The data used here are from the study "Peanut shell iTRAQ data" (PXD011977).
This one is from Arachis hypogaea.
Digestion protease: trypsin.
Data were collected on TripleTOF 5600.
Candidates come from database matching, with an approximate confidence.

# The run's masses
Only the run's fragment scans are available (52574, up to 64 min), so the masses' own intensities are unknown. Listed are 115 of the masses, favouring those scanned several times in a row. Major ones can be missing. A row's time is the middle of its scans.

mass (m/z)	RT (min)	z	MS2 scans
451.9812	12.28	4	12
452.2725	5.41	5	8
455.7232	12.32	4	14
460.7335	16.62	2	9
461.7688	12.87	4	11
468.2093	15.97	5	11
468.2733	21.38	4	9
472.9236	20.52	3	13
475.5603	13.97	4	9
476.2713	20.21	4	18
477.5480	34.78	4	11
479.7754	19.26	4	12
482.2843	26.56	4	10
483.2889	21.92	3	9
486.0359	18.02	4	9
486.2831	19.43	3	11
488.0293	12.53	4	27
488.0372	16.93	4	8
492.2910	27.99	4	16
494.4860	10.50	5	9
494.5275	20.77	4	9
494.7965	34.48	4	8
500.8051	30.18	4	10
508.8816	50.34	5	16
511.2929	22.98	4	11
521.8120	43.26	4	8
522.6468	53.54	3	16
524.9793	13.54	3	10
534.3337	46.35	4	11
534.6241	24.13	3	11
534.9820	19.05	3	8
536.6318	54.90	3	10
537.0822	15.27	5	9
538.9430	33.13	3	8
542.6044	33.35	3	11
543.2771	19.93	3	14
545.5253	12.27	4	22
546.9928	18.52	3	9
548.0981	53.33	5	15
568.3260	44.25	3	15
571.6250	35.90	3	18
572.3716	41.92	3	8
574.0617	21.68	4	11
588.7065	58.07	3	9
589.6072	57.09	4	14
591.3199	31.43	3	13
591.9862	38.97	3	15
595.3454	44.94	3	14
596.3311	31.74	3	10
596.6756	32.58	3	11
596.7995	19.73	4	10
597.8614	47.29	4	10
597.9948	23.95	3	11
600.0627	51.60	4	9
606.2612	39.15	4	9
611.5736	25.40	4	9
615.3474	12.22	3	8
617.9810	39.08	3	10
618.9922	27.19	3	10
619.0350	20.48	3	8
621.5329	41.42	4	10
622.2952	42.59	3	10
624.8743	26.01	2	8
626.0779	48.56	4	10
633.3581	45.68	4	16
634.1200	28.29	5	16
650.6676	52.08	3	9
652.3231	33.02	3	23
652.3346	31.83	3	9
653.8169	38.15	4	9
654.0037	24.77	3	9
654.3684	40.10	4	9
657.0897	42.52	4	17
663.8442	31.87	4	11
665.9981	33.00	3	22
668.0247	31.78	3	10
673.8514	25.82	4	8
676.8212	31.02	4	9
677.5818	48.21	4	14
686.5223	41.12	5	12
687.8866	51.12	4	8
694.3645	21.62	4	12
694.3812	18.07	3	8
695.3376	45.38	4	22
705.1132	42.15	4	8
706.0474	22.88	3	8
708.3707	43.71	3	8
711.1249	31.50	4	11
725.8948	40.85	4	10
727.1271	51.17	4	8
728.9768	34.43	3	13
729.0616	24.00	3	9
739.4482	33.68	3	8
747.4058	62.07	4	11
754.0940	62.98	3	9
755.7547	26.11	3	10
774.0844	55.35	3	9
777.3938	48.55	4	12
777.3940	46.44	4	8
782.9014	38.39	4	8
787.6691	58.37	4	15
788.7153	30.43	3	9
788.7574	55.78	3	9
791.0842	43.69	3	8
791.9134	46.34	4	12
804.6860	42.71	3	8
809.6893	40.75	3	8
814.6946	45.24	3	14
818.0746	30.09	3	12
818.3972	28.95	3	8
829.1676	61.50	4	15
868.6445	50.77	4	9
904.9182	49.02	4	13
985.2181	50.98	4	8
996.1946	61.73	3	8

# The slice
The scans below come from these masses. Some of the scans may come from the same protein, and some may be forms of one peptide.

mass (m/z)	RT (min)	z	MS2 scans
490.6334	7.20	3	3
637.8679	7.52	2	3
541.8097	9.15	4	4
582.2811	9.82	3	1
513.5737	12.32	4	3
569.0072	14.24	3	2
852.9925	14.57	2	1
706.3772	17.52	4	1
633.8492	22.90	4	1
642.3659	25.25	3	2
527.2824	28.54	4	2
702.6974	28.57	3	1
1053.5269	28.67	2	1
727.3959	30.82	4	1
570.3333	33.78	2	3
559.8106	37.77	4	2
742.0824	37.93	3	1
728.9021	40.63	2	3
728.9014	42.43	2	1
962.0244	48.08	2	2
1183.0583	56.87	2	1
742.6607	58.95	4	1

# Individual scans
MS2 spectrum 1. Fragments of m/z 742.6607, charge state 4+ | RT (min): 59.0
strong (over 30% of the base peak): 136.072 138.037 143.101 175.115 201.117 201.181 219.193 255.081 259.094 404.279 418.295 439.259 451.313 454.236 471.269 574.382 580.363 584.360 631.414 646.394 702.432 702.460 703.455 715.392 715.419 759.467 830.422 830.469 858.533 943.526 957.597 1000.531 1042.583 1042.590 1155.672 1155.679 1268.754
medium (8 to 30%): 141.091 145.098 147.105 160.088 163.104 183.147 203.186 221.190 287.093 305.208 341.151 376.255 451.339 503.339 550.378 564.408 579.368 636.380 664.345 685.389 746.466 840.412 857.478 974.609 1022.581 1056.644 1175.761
Peak annotations: 175.115: y1, 471.269: y4, 584.360: y5, 715.392: y6, 830.422: y7, 1000.531: y9, 404.279: b1, 574.382: b3, 631.414: b4, 702.432: b5, 1042.583: b8, 1155.672: b9, 1268.754: b10, 454.236: y4-NH3
Proposed peptides:
* [iTRAQ8plex]-VVAGAPNEILLVLDGTTGLN[Deamidated]MLPQAR | confident
From: SRP54-type proteins GTP-binding domain-containing protein (Ahy_A05g023240, A0A445D2T7)

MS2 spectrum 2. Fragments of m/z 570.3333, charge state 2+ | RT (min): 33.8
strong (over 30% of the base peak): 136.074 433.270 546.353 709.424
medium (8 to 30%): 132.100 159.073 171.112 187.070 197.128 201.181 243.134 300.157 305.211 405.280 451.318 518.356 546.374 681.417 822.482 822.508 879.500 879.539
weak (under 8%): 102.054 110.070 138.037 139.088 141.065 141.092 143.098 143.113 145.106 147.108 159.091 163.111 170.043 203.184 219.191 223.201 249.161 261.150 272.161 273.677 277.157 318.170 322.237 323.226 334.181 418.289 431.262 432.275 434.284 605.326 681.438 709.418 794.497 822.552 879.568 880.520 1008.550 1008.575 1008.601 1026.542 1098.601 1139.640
Peak annotations: 132.100: y1, 261.150: y2, 318.170: y3, 431.262: y4, 433.270: b1, 546.353: b2, 709.418: b3, 822.508: b4, 879.539: b5, 1008.575: b6, 243.134: y2-H2O, 300.157: y3-H2O, 405.280: a1, 518.356: a2, 681.417: a3, 171.112: internal-LG, 249.161: internal-IY-CO, 277.157: internal-IY, 334.181: internal-YLG, 136.074: imm. Y
Proposed peptides:
* [iTRAQ8plex]-QIYLGEI | fairly confident
* [iTRAQ8plex]-QLYLGEL | doubtful
These differ only by I and L, which have the same mass.
From: Uncharacterized protein (Ahy_A06g029105, A0A445CSB3)

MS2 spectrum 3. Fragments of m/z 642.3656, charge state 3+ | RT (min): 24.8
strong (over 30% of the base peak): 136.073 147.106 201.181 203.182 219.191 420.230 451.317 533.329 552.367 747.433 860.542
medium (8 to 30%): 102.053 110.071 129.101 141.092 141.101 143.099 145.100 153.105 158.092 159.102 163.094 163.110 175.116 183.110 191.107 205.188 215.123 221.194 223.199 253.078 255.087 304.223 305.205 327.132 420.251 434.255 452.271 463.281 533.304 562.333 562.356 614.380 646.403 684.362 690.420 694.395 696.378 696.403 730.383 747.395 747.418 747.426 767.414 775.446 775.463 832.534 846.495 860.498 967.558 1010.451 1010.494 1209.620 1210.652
Peak annotations: 451.317: y1, 552.367: y2, 533.304: y7++, 463.281: b2, 562.356: b3, 690.420: b4, 747.433: b5, 860.498: b6
Proposed peptides:
* [iTRAQ8plex]-TGVQGLIEN[Deamidated]GVTK[iTRAQ8plex] | leaning
* [iTRAQ8plex]-TGVQGLIENGVTK[iTRAQ8plex] selected as M+1 | doubtful
Either deamidation, or the instrument picked a heavier isotope.
From: Fe2OG dioxygenase domain-containing protein (Ahy_B08g091930, A0A444Y2V4)

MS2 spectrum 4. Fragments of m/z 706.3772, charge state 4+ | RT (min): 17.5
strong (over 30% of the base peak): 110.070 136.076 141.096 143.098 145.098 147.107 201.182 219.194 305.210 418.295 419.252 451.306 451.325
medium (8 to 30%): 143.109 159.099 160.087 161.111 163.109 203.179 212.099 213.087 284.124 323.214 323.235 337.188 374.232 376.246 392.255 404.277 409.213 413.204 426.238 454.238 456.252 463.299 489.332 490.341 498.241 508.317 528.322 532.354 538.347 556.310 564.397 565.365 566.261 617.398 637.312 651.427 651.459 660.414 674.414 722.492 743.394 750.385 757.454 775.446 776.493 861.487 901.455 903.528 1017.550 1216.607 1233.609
Peak annotations: 451.325: y1, 564.397: y2, 651.427: y3, 418.295: b1, 489.332: b2, 617.398: b3, 674.414: b4, 903.528: b6, 1017.550: b7, 757.454: b5-H2O, 1216.607: b9-NH3, 305.210: intact tag
Proposed peptides:
* [iTRAQ8plex]-IAQGTQNTDPNAVAVSQTASIK[iTRAQ8plex] | fairly confident
From: SEC7 domain-containing protein (Ahy_B04g068880, A0A444ZAW5)

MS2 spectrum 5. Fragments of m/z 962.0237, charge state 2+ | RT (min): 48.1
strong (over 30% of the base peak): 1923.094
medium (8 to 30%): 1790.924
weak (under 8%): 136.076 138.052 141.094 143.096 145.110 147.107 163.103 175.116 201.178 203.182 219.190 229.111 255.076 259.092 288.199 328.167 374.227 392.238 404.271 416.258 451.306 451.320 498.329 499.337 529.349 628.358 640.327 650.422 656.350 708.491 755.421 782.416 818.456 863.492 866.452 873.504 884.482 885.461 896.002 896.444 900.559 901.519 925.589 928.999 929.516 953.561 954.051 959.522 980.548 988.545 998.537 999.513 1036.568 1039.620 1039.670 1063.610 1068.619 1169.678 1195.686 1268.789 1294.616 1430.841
Peak annotations: 175.116: y1, 288.199: y2, 416.258: y4, 529.349: y5, 925.589: y9, 1039.620: y10, 392.238: b1, 656.350: b3, 755.421: b4, 884.482: b5, 866.452: b5-H2O, 628.358: a3, 136.076: imm. Y
Proposed peptides:
* [iTRAQ8plex]-STYVENPVSLLGALR | confident
From: ATP-dependent DNA helicase 2 subunit KU80 (Ahy_A02g006247, A0A445E9Q4)

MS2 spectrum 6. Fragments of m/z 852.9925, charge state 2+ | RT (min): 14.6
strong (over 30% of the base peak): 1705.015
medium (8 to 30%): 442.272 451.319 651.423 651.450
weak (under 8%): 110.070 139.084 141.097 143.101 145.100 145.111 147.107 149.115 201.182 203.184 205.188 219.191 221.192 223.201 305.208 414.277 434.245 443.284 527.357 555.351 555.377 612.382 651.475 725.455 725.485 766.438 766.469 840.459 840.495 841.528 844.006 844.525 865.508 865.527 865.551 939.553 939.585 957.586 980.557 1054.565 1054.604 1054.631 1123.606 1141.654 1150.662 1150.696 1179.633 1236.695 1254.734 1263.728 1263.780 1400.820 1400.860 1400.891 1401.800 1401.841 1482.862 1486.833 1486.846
Peak annotations: 451.319: y1, 865.527: y5, 980.557: y6, 1150.662: y8, 1263.728: y9, 442.272: b1, 555.351: b2, 612.382: b3, 725.455: b4, 840.495: b5, 1123.606: b8-H2O, 1236.695: b9-H2O, 414.277: a1, 527.357: a2, 844.006: precursor-H2O++, 1705.015: precursor, 110.070: imm. H
Proposed peptides:
* [iTRAQ8plex]-HIGIDTEALK[iTRAQ8plex] | confident
From: aminobutyraldehyde dehydrogenase (Ahy_A06g028407, A0A445CQX5)

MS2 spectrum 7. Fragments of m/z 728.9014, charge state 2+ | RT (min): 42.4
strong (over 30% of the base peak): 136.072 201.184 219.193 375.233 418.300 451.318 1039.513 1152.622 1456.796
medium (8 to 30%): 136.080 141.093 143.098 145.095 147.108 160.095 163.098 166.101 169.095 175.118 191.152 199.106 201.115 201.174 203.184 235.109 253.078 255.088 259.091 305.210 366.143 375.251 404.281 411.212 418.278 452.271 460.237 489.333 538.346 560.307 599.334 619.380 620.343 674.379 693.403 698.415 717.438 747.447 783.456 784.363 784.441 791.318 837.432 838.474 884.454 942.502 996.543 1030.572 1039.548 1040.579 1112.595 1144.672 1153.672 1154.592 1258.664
Peak annotations: 175.118: y1, 375.233: y3, 674.379: y6, 837.432: y7, 1039.513: y9, 418.300: b1, 489.333: b2, 1456.796: precursor, 136.072: imm. Y, 305.210: intact tag
Proposed peptides:
* [iTRAQ8plex]-IAMYAIDSLR | fairly confident
From: SEC7 domain-containing protein (Ahy_B04g068880, A0A444ZAW5)

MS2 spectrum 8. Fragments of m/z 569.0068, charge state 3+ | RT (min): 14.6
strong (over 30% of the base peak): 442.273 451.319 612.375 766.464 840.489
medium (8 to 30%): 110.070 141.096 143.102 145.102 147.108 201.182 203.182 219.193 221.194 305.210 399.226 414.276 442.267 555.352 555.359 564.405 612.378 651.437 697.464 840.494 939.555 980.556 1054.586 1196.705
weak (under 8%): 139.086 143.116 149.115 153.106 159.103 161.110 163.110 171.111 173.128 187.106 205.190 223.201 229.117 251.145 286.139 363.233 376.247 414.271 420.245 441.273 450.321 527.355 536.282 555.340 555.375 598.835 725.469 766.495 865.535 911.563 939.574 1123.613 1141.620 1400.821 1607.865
Same neutral mass as scan 6, at another charge and at about the same time. The peaks in common include that scan's b1, b2, b3, b4, b5, y1, y5 and y6.
Peak annotations: 451.319: y1, 564.405: y2, 865.535: y5, 980.556: y6, 442.273: b1, 555.359: b2, 612.378: b3, 725.469: b4, 363.233: b4++, 840.489: b5, 1141.620: b8, 1123.613: b8-H2O, 414.276: a1, 697.464: a4, 229.117: internal-ID, 286.139: internal-GID, 399.226: internal-IGID, 110.070: imm. H
Proposed peptides:
* [iTRAQ8plex]-HIGIDTEALK[iTRAQ8plex] | leaning
* [iTRAQ8plex]-HIGIDVNSIK[iTRAQ8plex] selected as M+1 | doubtful
The evidence is split between these peptides.
From: aminobutyraldehyde dehydrogenase (Ahy_A06g028407, A0A445CQX5), if the peptide is right

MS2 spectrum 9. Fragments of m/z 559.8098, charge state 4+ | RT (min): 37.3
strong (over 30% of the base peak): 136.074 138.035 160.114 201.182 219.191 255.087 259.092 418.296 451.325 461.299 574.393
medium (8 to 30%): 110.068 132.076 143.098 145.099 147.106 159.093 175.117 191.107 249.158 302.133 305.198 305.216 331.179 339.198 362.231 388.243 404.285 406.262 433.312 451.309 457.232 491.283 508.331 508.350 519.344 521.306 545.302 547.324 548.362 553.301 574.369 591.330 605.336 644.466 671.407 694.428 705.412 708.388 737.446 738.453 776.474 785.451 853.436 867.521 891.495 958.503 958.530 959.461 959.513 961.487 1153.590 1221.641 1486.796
Peak annotations: 451.325: y1, 508.331: y2, 671.407: y3, 362.231: b1, 461.299: b2, 574.393: b3, 737.446: b4, 433.312: a2, 302.133: internal-ATE, 136.074: imm. Y, 738.453: b4 isotope
Proposed peptides:
* [iTRAQ8plex]-GVLYATEAVLNEYGK[iTRAQ8plex] selected as M+1 | tentative
* [iTRAQ8plex]-GVLYATEAVLN[Deamidated]EYGK[iTRAQ8plex] | doubtful
Either deamidation, or the instrument picked a heavier isotope.
From: Glutamate dehydrogenase (Ahy_A06g029260, A0A445CSV5), if the peptide is right

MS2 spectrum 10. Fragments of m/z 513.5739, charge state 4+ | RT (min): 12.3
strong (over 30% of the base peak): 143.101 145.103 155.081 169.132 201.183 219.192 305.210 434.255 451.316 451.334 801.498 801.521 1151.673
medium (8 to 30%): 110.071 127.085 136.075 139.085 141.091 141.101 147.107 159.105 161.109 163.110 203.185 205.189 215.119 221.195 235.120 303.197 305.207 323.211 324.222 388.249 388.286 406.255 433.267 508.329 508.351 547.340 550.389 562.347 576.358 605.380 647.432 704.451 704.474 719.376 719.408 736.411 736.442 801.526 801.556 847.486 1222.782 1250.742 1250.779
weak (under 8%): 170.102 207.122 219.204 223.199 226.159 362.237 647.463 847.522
Peak annotations: 451.316: y1, 226.159: y1++, 550.389: y2, 647.432: y3, 324.222: y3++, 704.451: y4, 801.521: y5, 434.255: b1, 547.340: b2, 719.376: b4, 1151.673: b5, 576.358: b5++, 1250.742: b6, 406.255: a1, 305.210: intact tag
Proposed peptides:
* [iTRAQ8plex]-ELGDK[iTRAQ8plex]VPGPVK[iTRAQ8plex] | confident
From: Uncharacterized protein (Ahy_B04g069270, A0A444ZC42)

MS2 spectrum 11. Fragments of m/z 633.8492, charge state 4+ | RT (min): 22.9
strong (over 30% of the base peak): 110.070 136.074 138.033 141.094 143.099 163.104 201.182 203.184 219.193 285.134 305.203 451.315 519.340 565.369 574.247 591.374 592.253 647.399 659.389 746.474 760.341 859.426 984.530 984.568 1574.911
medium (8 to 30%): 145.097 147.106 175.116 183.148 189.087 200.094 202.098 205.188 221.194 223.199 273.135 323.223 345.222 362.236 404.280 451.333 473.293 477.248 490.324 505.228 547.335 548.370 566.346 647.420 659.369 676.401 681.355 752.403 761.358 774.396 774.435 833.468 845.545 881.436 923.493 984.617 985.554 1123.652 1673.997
Peak annotations: 175.116: y1, 345.222: y3, 659.389: y7, 774.396: y8, 984.530: y10, 1574.911: y13, 1673.997: y14, 285.134: b2, 505.228: b4, 592.253: b5, 760.341: b7, 859.426: b8, 574.247: b5-H2O, 985.554: b16-NH3++, 591.374: internal-TGK[iTRAQ8plex], 110.070: imm. H, 136.074: imm. Y
Proposed peptides:
* FHGYSPAVVTGK[iTRAQ8plex]PIDLGGSLGR | confident
From: Glutamate dehydrogenase (Ahy_A06g029260, A0A445CSV5)

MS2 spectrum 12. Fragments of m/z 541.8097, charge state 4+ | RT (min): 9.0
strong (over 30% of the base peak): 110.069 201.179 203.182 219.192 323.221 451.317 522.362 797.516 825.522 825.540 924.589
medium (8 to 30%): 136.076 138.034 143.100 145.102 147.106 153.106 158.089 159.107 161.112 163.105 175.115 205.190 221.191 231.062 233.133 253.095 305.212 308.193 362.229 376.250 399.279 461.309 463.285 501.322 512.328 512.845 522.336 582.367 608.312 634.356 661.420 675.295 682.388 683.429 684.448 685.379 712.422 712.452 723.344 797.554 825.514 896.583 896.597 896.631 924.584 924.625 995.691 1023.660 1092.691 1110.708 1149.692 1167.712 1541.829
Peak annotations: 451.317: y1, 522.362: y2, 461.309: b1, 308.193: b3++, 712.452: b4, 825.522: b5, 924.589: b6, 1023.660: b7, 512.328: b7++, 1110.708: b8, 1167.712: b9, 685.379: b11++, 1541.829: b13, 1092.691: b8-H2O, 1149.692: b9-H2O, 684.448: a4, 896.597: a6, 305.212: intact tag
Proposed peptides:
* [iTRAQ8plex]-RGPPLVVSGSDDGTAK[iTRAQ8plex] | confident
From: Uncharacterized protein (Ahy_A06g029105, A0A445CSB3)

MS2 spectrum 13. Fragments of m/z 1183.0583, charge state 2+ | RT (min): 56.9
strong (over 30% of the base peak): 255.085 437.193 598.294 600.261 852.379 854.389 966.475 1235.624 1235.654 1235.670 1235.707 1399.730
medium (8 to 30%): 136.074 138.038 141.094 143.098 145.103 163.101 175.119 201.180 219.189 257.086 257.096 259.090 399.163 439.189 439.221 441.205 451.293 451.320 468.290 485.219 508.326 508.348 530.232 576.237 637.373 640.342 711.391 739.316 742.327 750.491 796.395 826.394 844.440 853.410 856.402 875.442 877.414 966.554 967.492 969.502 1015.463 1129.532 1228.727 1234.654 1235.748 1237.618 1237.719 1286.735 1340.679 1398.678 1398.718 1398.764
Peak annotations: none made
Proposed peptides: unassigned

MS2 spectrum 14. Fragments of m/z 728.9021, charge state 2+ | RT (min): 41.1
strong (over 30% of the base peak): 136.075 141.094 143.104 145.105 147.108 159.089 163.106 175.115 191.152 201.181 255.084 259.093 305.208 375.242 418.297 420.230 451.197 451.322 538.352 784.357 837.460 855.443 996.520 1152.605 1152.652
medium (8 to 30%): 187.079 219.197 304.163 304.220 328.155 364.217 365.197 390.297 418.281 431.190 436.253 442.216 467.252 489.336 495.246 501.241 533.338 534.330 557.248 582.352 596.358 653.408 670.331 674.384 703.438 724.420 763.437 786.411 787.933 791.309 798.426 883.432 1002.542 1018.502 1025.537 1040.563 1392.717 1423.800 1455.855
Same precursor as scan 7. Recurring here: scan 7's b1, b2, y3 and y6.
Peak annotations: 375.242: y3, 674.384: y6, 837.460: y7, 418.297: b1, 489.336: b2, 390.297: a1, 136.075: imm. Y
Proposed peptides:
* [iTRAQ8plex]-IAMYAIDSLR | confident
From: SEC7 domain-containing protein (Ahy_B04g068880, A0A444ZAW5)

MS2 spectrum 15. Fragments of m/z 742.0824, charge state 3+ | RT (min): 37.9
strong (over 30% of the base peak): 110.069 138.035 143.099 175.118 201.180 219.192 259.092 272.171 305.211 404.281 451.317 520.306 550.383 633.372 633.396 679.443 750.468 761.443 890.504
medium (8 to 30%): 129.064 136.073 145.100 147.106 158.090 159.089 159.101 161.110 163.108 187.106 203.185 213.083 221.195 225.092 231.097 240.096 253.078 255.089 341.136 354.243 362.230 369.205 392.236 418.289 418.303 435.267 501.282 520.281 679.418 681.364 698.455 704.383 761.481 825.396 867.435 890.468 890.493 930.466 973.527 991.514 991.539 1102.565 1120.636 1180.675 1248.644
Peak annotations: 451.317: y1, 550.383: y2, 679.418: y3, 750.468: y4, 520.306: b2, 633.396: b3, 761.443: b4, 890.493: b5, 991.539: b6, 1248.644: b8, 973.527: b6-H2O, 1102.565: b7-H2O, 305.211: intact tag
Proposed peptides:
* [iTRAQ8plex]-SQLQETEQLLAEVK[iTRAQ8plex] | confident
From: Filament-like plant protein (Ahy_B06g079835, A0A444YGD4)

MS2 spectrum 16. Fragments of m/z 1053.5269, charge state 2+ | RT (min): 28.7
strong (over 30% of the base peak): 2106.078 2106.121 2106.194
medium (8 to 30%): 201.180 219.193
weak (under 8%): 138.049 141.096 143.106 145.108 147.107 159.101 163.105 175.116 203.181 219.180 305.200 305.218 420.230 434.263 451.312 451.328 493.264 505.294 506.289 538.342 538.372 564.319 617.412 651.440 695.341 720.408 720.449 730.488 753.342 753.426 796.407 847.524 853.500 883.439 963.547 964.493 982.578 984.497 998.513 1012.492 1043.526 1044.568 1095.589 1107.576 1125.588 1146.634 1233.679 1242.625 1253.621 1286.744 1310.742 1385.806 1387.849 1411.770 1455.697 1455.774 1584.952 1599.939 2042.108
Peak annotations: 451.312: y1, 538.342: y2, 651.440: y3, 853.500: y5, 1310.742: y9, 1411.770: y10, 564.319: b3, 695.341: b4, 796.407: b5, 883.439: b6, 1012.492: b7, 1125.588: b8, 1253.621: b9, 1455.697: b11, 963.547: y6-H2O, 1107.576: b8-H2O, 1044.568: precursor-H2O++, 2106.121: precursor
Proposed peptides:
* [iTRAQ8plex]-GMAMTSEIQSDLSK[iTRAQ8plex] | fairly confident
From: J domain-containing protein (Ahy_A05g024565, A0A445D6P8)

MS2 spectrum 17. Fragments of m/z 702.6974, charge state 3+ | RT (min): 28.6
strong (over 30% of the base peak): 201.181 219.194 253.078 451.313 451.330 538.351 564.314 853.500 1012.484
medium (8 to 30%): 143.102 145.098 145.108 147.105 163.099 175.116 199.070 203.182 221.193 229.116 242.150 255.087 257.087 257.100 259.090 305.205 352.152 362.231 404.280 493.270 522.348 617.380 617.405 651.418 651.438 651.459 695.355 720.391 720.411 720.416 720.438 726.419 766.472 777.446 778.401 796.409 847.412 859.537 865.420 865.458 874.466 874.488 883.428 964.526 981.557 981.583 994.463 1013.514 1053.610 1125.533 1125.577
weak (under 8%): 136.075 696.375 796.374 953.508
Same neutral mass as scan 16, in a different charge state and at about the same time. The peaks in common include that scan's b5, b6, b7, b8, y1, y2, y3 and y5.
Peak annotations: 451.313: y1, 538.351: y2, 651.438: y3, 766.472: y4, 853.500: y5, 981.557: y6, 362.231: b1, 493.270: b2, 564.314: b3, 695.355: b4, 796.409: b5, 883.428: b6, 1012.484: b7, 1125.577: b8, 964.526: y6-NH3, 778.401: b5-H2O, 865.420: b6-H2O, 994.463: b7-H2O, 242.150: internal-IQ
Proposed peptides:
* [iTRAQ8plex]-GMAMTSEIQSDLSK[iTRAQ8plex] | confident
From: J domain-containing protein (Ahy_A05g024565, A0A445D6P8)

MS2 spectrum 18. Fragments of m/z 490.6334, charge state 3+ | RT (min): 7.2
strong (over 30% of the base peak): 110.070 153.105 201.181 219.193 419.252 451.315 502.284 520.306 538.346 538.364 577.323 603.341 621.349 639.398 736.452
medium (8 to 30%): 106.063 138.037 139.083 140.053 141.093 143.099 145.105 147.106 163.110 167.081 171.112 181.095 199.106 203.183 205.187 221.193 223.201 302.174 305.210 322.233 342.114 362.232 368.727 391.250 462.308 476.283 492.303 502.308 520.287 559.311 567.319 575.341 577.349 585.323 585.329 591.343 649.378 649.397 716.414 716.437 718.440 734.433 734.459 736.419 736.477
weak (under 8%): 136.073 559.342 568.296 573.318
Peak annotations: 451.315: y1, 538.346: y2, 639.398: y3, 736.452: y4, 368.727: y4++, 419.252: b1, 520.306: b2, 621.349: b3, 734.433: b4, 718.440: y4-H2O, 502.284: b2-H2O, 603.341: b3-H2O, 716.414: b4-H2O, 492.303: a2, 171.112: internal-PT-CO, 181.095: internal-PT-H2O, 199.106: internal-PT, 305.210: intact tag
Proposed peptides:
* [iTRAQ8plex]-NTTLPTSK[iTRAQ8plex] | confident
From: Uncharacterized protein (Ahy_B04g069270, A0A444ZC42)

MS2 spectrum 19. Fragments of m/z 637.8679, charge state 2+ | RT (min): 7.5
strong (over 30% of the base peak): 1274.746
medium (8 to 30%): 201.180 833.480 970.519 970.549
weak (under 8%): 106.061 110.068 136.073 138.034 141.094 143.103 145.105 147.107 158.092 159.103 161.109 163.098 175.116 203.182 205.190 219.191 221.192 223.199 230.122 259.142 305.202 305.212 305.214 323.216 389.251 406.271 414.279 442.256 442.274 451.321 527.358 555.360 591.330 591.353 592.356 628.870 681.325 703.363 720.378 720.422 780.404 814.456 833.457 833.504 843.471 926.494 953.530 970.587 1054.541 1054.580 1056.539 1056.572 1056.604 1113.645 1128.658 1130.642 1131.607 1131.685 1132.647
Peak annotations: 175.116: y1, 389.251: y3, 591.353: y5, 720.378: y6, 833.480: y7, 442.274: b1, 555.360: b2, 158.092: y1-NH3, 259.142: y2-NH3, 703.363: y6-NH3, 414.279: a1, 527.358: a2, 628.870: precursor-H2O++, 1274.746: precursor, 110.068: imm. H, 305.214: intact tag
Proposed peptides:
* [iTRAQ8plex]-HIETTLTR | confident
From: Uncharacterized protein (Ahy_B04g069270, A0A444ZC42)

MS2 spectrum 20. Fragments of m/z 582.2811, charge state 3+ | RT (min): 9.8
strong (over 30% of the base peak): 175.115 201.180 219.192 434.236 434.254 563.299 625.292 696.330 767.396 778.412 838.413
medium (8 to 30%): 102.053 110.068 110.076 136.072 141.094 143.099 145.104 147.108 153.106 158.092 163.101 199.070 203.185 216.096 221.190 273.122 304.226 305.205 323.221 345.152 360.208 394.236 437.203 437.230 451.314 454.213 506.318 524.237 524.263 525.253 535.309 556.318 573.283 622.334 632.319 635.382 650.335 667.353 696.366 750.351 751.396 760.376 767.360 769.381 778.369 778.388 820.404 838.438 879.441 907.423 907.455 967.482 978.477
Peak annotations: 524.237: y4, 625.292: y5, 696.330: y6, 767.360: y7, 838.413: y8, 434.254: b1, 563.299: b2, 650.335: b3, 778.388: b4, 907.423: b5, 978.477: b6, 158.092: y1-NH3, 273.122: y2-NH3, 750.351: y7-NH3, 820.404: y8-H2O, 632.319: b3-H2O, 760.376: b4-H2O, 535.309: a2, 622.334: a3, 216.096: internal-SQ, 102.053: imm. E
Proposed peptides:
* [iTRAQ8plex]-EESQEAAATSFDR | confident
From: Fe2OG dioxygenase domain-containing protein (Ahy_B08g091930, A0A444Y2V4)

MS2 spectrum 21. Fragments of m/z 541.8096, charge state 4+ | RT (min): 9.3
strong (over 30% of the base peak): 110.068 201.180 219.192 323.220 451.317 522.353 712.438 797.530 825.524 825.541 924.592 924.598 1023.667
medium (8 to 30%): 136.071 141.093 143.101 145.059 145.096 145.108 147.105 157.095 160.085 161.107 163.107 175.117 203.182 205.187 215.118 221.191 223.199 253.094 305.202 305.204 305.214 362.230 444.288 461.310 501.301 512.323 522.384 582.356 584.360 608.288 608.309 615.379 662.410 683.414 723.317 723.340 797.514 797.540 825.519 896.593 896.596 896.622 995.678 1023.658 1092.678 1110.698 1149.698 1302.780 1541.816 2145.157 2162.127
The same precursor as scan 12 and at about the same time. The peaks in common include that scan's b4, b5, b6, b7, b8, b13, y1 and y2.
Peak annotations: 451.317: y1, 522.353: y2, 461.310: b1, 615.379: b3, 712.438: b4, 825.524: b5, 924.592: b6, 1023.658: b7, 1110.698: b8, 584.360: b9++, 1541.816: b13, 662.410: y4-H2O, 501.301: b2-NH3, 1092.678: b8-H2O, 1149.698: b9-H2O, 797.530: a5, 896.596: a6, 305.214: intact tag
Proposed peptides:
* [iTRAQ8plex]-RGPPLVVSGSDDGTAK[iTRAQ8plex] | confident
From: Uncharacterized protein (Ahy_A06g029105, A0A445CSB3)

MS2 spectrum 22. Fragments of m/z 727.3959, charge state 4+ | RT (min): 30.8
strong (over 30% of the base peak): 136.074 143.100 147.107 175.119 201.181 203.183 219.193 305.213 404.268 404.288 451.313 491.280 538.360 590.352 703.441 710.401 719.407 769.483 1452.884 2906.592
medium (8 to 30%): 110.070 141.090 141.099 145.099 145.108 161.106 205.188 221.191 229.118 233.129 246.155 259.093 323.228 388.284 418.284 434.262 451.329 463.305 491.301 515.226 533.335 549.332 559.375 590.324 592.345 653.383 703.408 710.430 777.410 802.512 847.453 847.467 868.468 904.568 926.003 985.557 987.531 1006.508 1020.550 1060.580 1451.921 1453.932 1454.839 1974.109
Peak annotations: 175.119: y1, 769.483: y7, 985.557: y9, 1974.109: y15, 987.531: y15++, 404.288: b1, 590.352: b3, 703.441: b4, 802.512: b5
Proposed peptides:
* [iTRAQ8plex]-VADIVEPDTK[iTRAQ8plex]NEESPLLATVR selected as M+2 | tentative
* [iTRAQ8plex]-VADIVEPDTK[iTRAQ8plex]N[Deamidated]EESPLLATVR selected as M+1 | doubtful
* [iTRAQ8plex]-WVEILDEDK[iTRAQ8plex]NPIHGNSK[iTRAQ8plex] | doubtful
From: SEC7 domain-containing protein (Ahy_B04g068880, A0A444ZAW5), if the peptide is right

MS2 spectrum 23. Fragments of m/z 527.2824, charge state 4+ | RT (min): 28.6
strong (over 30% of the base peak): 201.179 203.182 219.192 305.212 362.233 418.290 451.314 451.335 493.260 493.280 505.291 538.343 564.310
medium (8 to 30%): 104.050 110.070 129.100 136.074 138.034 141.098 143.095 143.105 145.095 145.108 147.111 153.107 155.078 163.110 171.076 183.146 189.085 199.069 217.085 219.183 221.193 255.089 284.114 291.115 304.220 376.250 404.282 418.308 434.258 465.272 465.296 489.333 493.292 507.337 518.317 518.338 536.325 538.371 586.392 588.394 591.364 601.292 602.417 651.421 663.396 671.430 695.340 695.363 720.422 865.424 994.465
The same neutral mass as scan 17, at another charge and at about the same time. Shared peaks include scan 17's b1, b2, b3, b4, y1 and y2.
Peak annotations: 451.314: y1, 538.343: y2, 362.233: b1, 493.280: b2, 564.310: b3, 695.363: b4, 865.424: b6-H2O, 994.465: b7-H2O, 465.272: a2, 536.325: a3, 104.050: imm. M, 305.212: intact tag
Proposed peptides:
* [iTRAQ8plex]-GMAMTSEIQSDLSK[iTRAQ8plex] | fairly confident
From: J domain-containing protein (Ahy_A05g024565, A0A445D6P8)

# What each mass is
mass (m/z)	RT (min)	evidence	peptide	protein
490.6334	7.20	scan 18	[iTRAQ8plex]-NTTLPTSK[iTRAQ8plex]	Uncharacterized protein (A0A444ZC42)
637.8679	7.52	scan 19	[iTRAQ8plex]-HIETTLTR	Uncharacterized protein (A0A444ZC42)
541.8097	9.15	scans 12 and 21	[iTRAQ8plex]-RGPPLVVSGSDDGTAK[iTRAQ8plex]	Uncharacterized protein (A0A445CSB3)
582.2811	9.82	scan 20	[iTRAQ8plex]-EESQEAAATSFDR	Fe2OG dioxygenase domain-containing protein (A0A444Y2V4)
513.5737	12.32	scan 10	[iTRAQ8plex]-ELGDK[iTRAQ8plex]VPGPVK[iTRAQ8plex]	Uncharacterized protein (A0A444ZC42)
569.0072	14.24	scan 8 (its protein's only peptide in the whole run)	[iTRAQ8plex]-HIGIDTEALK[iTRAQ8plex] (uncertain)	aminobutyraldehyde dehydrogenase (A0A445CQX5), if the peptide is right (rests on one peptide)
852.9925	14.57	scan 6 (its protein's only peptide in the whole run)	[iTRAQ8plex]-HIGIDTEALK[iTRAQ8plex]	aminobutyraldehyde dehydrogenase (A0A445CQX5) (rests on one peptide)
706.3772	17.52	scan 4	[iTRAQ8plex]-IAQGTQNTDPNAVAVSQTASIK[iTRAQ8plex]	SEC7 domain-containing protein (A0A444ZAW5)
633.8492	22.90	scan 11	FHGYSPAVVTGK[iTRAQ8plex]PIDLGGSLGR	Glutamate dehydrogenase (A0A445CSV5)
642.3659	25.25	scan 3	[iTRAQ8plex]-TGVQGLIEN[Deamidated]GVTK[iTRAQ8plex] (uncertain)	Fe2OG dioxygenase domain-containing protein (A0A444Y2V4)
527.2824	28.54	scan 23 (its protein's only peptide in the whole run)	[iTRAQ8plex]-GMAMTSEIQSDLSK[iTRAQ8plex]	J domain-containing protein (A0A445D6P8) (rests on one peptide)
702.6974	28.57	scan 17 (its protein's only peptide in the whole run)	[iTRAQ8plex]-GMAMTSEIQSDLSK[iTRAQ8plex]	J domain-containing protein (A0A445D6P8) (rests on one peptide)
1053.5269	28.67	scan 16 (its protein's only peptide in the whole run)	[iTRAQ8plex]-GMAMTSEIQSDLSK[iTRAQ8plex]	J domain-containing protein (A0A445D6P8) (rests on one peptide)
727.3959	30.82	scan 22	[iTRAQ8plex]-VADIVEPDTK[iTRAQ8plex]NEESPLLATVR selected as M+2 (only a guess)	SEC7 domain-containing protein (A0A444ZAW5), if the peptide is right
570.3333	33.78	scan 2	[iTRAQ8plex]-QIYLGEI	Uncharacterized protein (A0A445CSB3)
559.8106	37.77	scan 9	[iTRAQ8plex]-GVLYATEAVLNEYGK[iTRAQ8plex] selected as M+1 (uncertain)	Glutamate dehydrogenase (A0A445CSV5), if the peptide is right
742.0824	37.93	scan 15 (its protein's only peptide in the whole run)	[iTRAQ8plex]-SQLQETEQLLAEVK[iTRAQ8plex]	Filament-like plant protein (A0A444YGD4) (rests on one peptide)
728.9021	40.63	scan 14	[iTRAQ8plex]-IAMYAIDSLR	SEC7 domain-containing protein (A0A444ZAW5)
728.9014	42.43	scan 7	[iTRAQ8plex]-IAMYAIDSLR	SEC7 domain-containing protein (A0A444ZAW5)
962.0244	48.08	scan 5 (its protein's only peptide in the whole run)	[iTRAQ8plex]-STYVENPVSLLGALR	ATP-dependent DNA helicase 2 subunit KU80 (A0A445E9Q4) (rests on one peptide)
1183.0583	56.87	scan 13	unassigned	-
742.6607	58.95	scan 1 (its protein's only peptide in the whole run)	[iTRAQ8plex]-VVAGAPNEILLVLDGTTGLN[Deamidated]MLPQAR	SRP54-type proteins GTP-binding domain-containing protein (A0A445D2T7) (rests on one peptide)

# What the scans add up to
- Scans 2, 12 and 21: 2 peptides of Uncharacterized protein (Ahy_A06g029105, A0A445CSB3). These scans cover residues 151-166 and 339-345 of its 345 residues.
- Scans 3 and 20: 2 peptides of Fe2OG dioxygenase domain-containing protein (Ahy_B08g091930, A0A444Y2V4). These scans cover residues 362-374 and 386-398 of its 723 residues.
- Scans 4, 7 and 14: 2 peptides of SEC7 domain-containing protein (Ahy_B04g068880, A0A444ZAW5). These scans cover residues 497-518 and 1056-1065 of its 1757 residues. Scan 22 may belong here too.
- Scans 10, 18 and 19: 3 peptides of Uncharacterized protein (Ahy_B04g069270, A0A444ZC42). These scans cover residues 357-364, 477-484 and 614-624 of its 842 residues.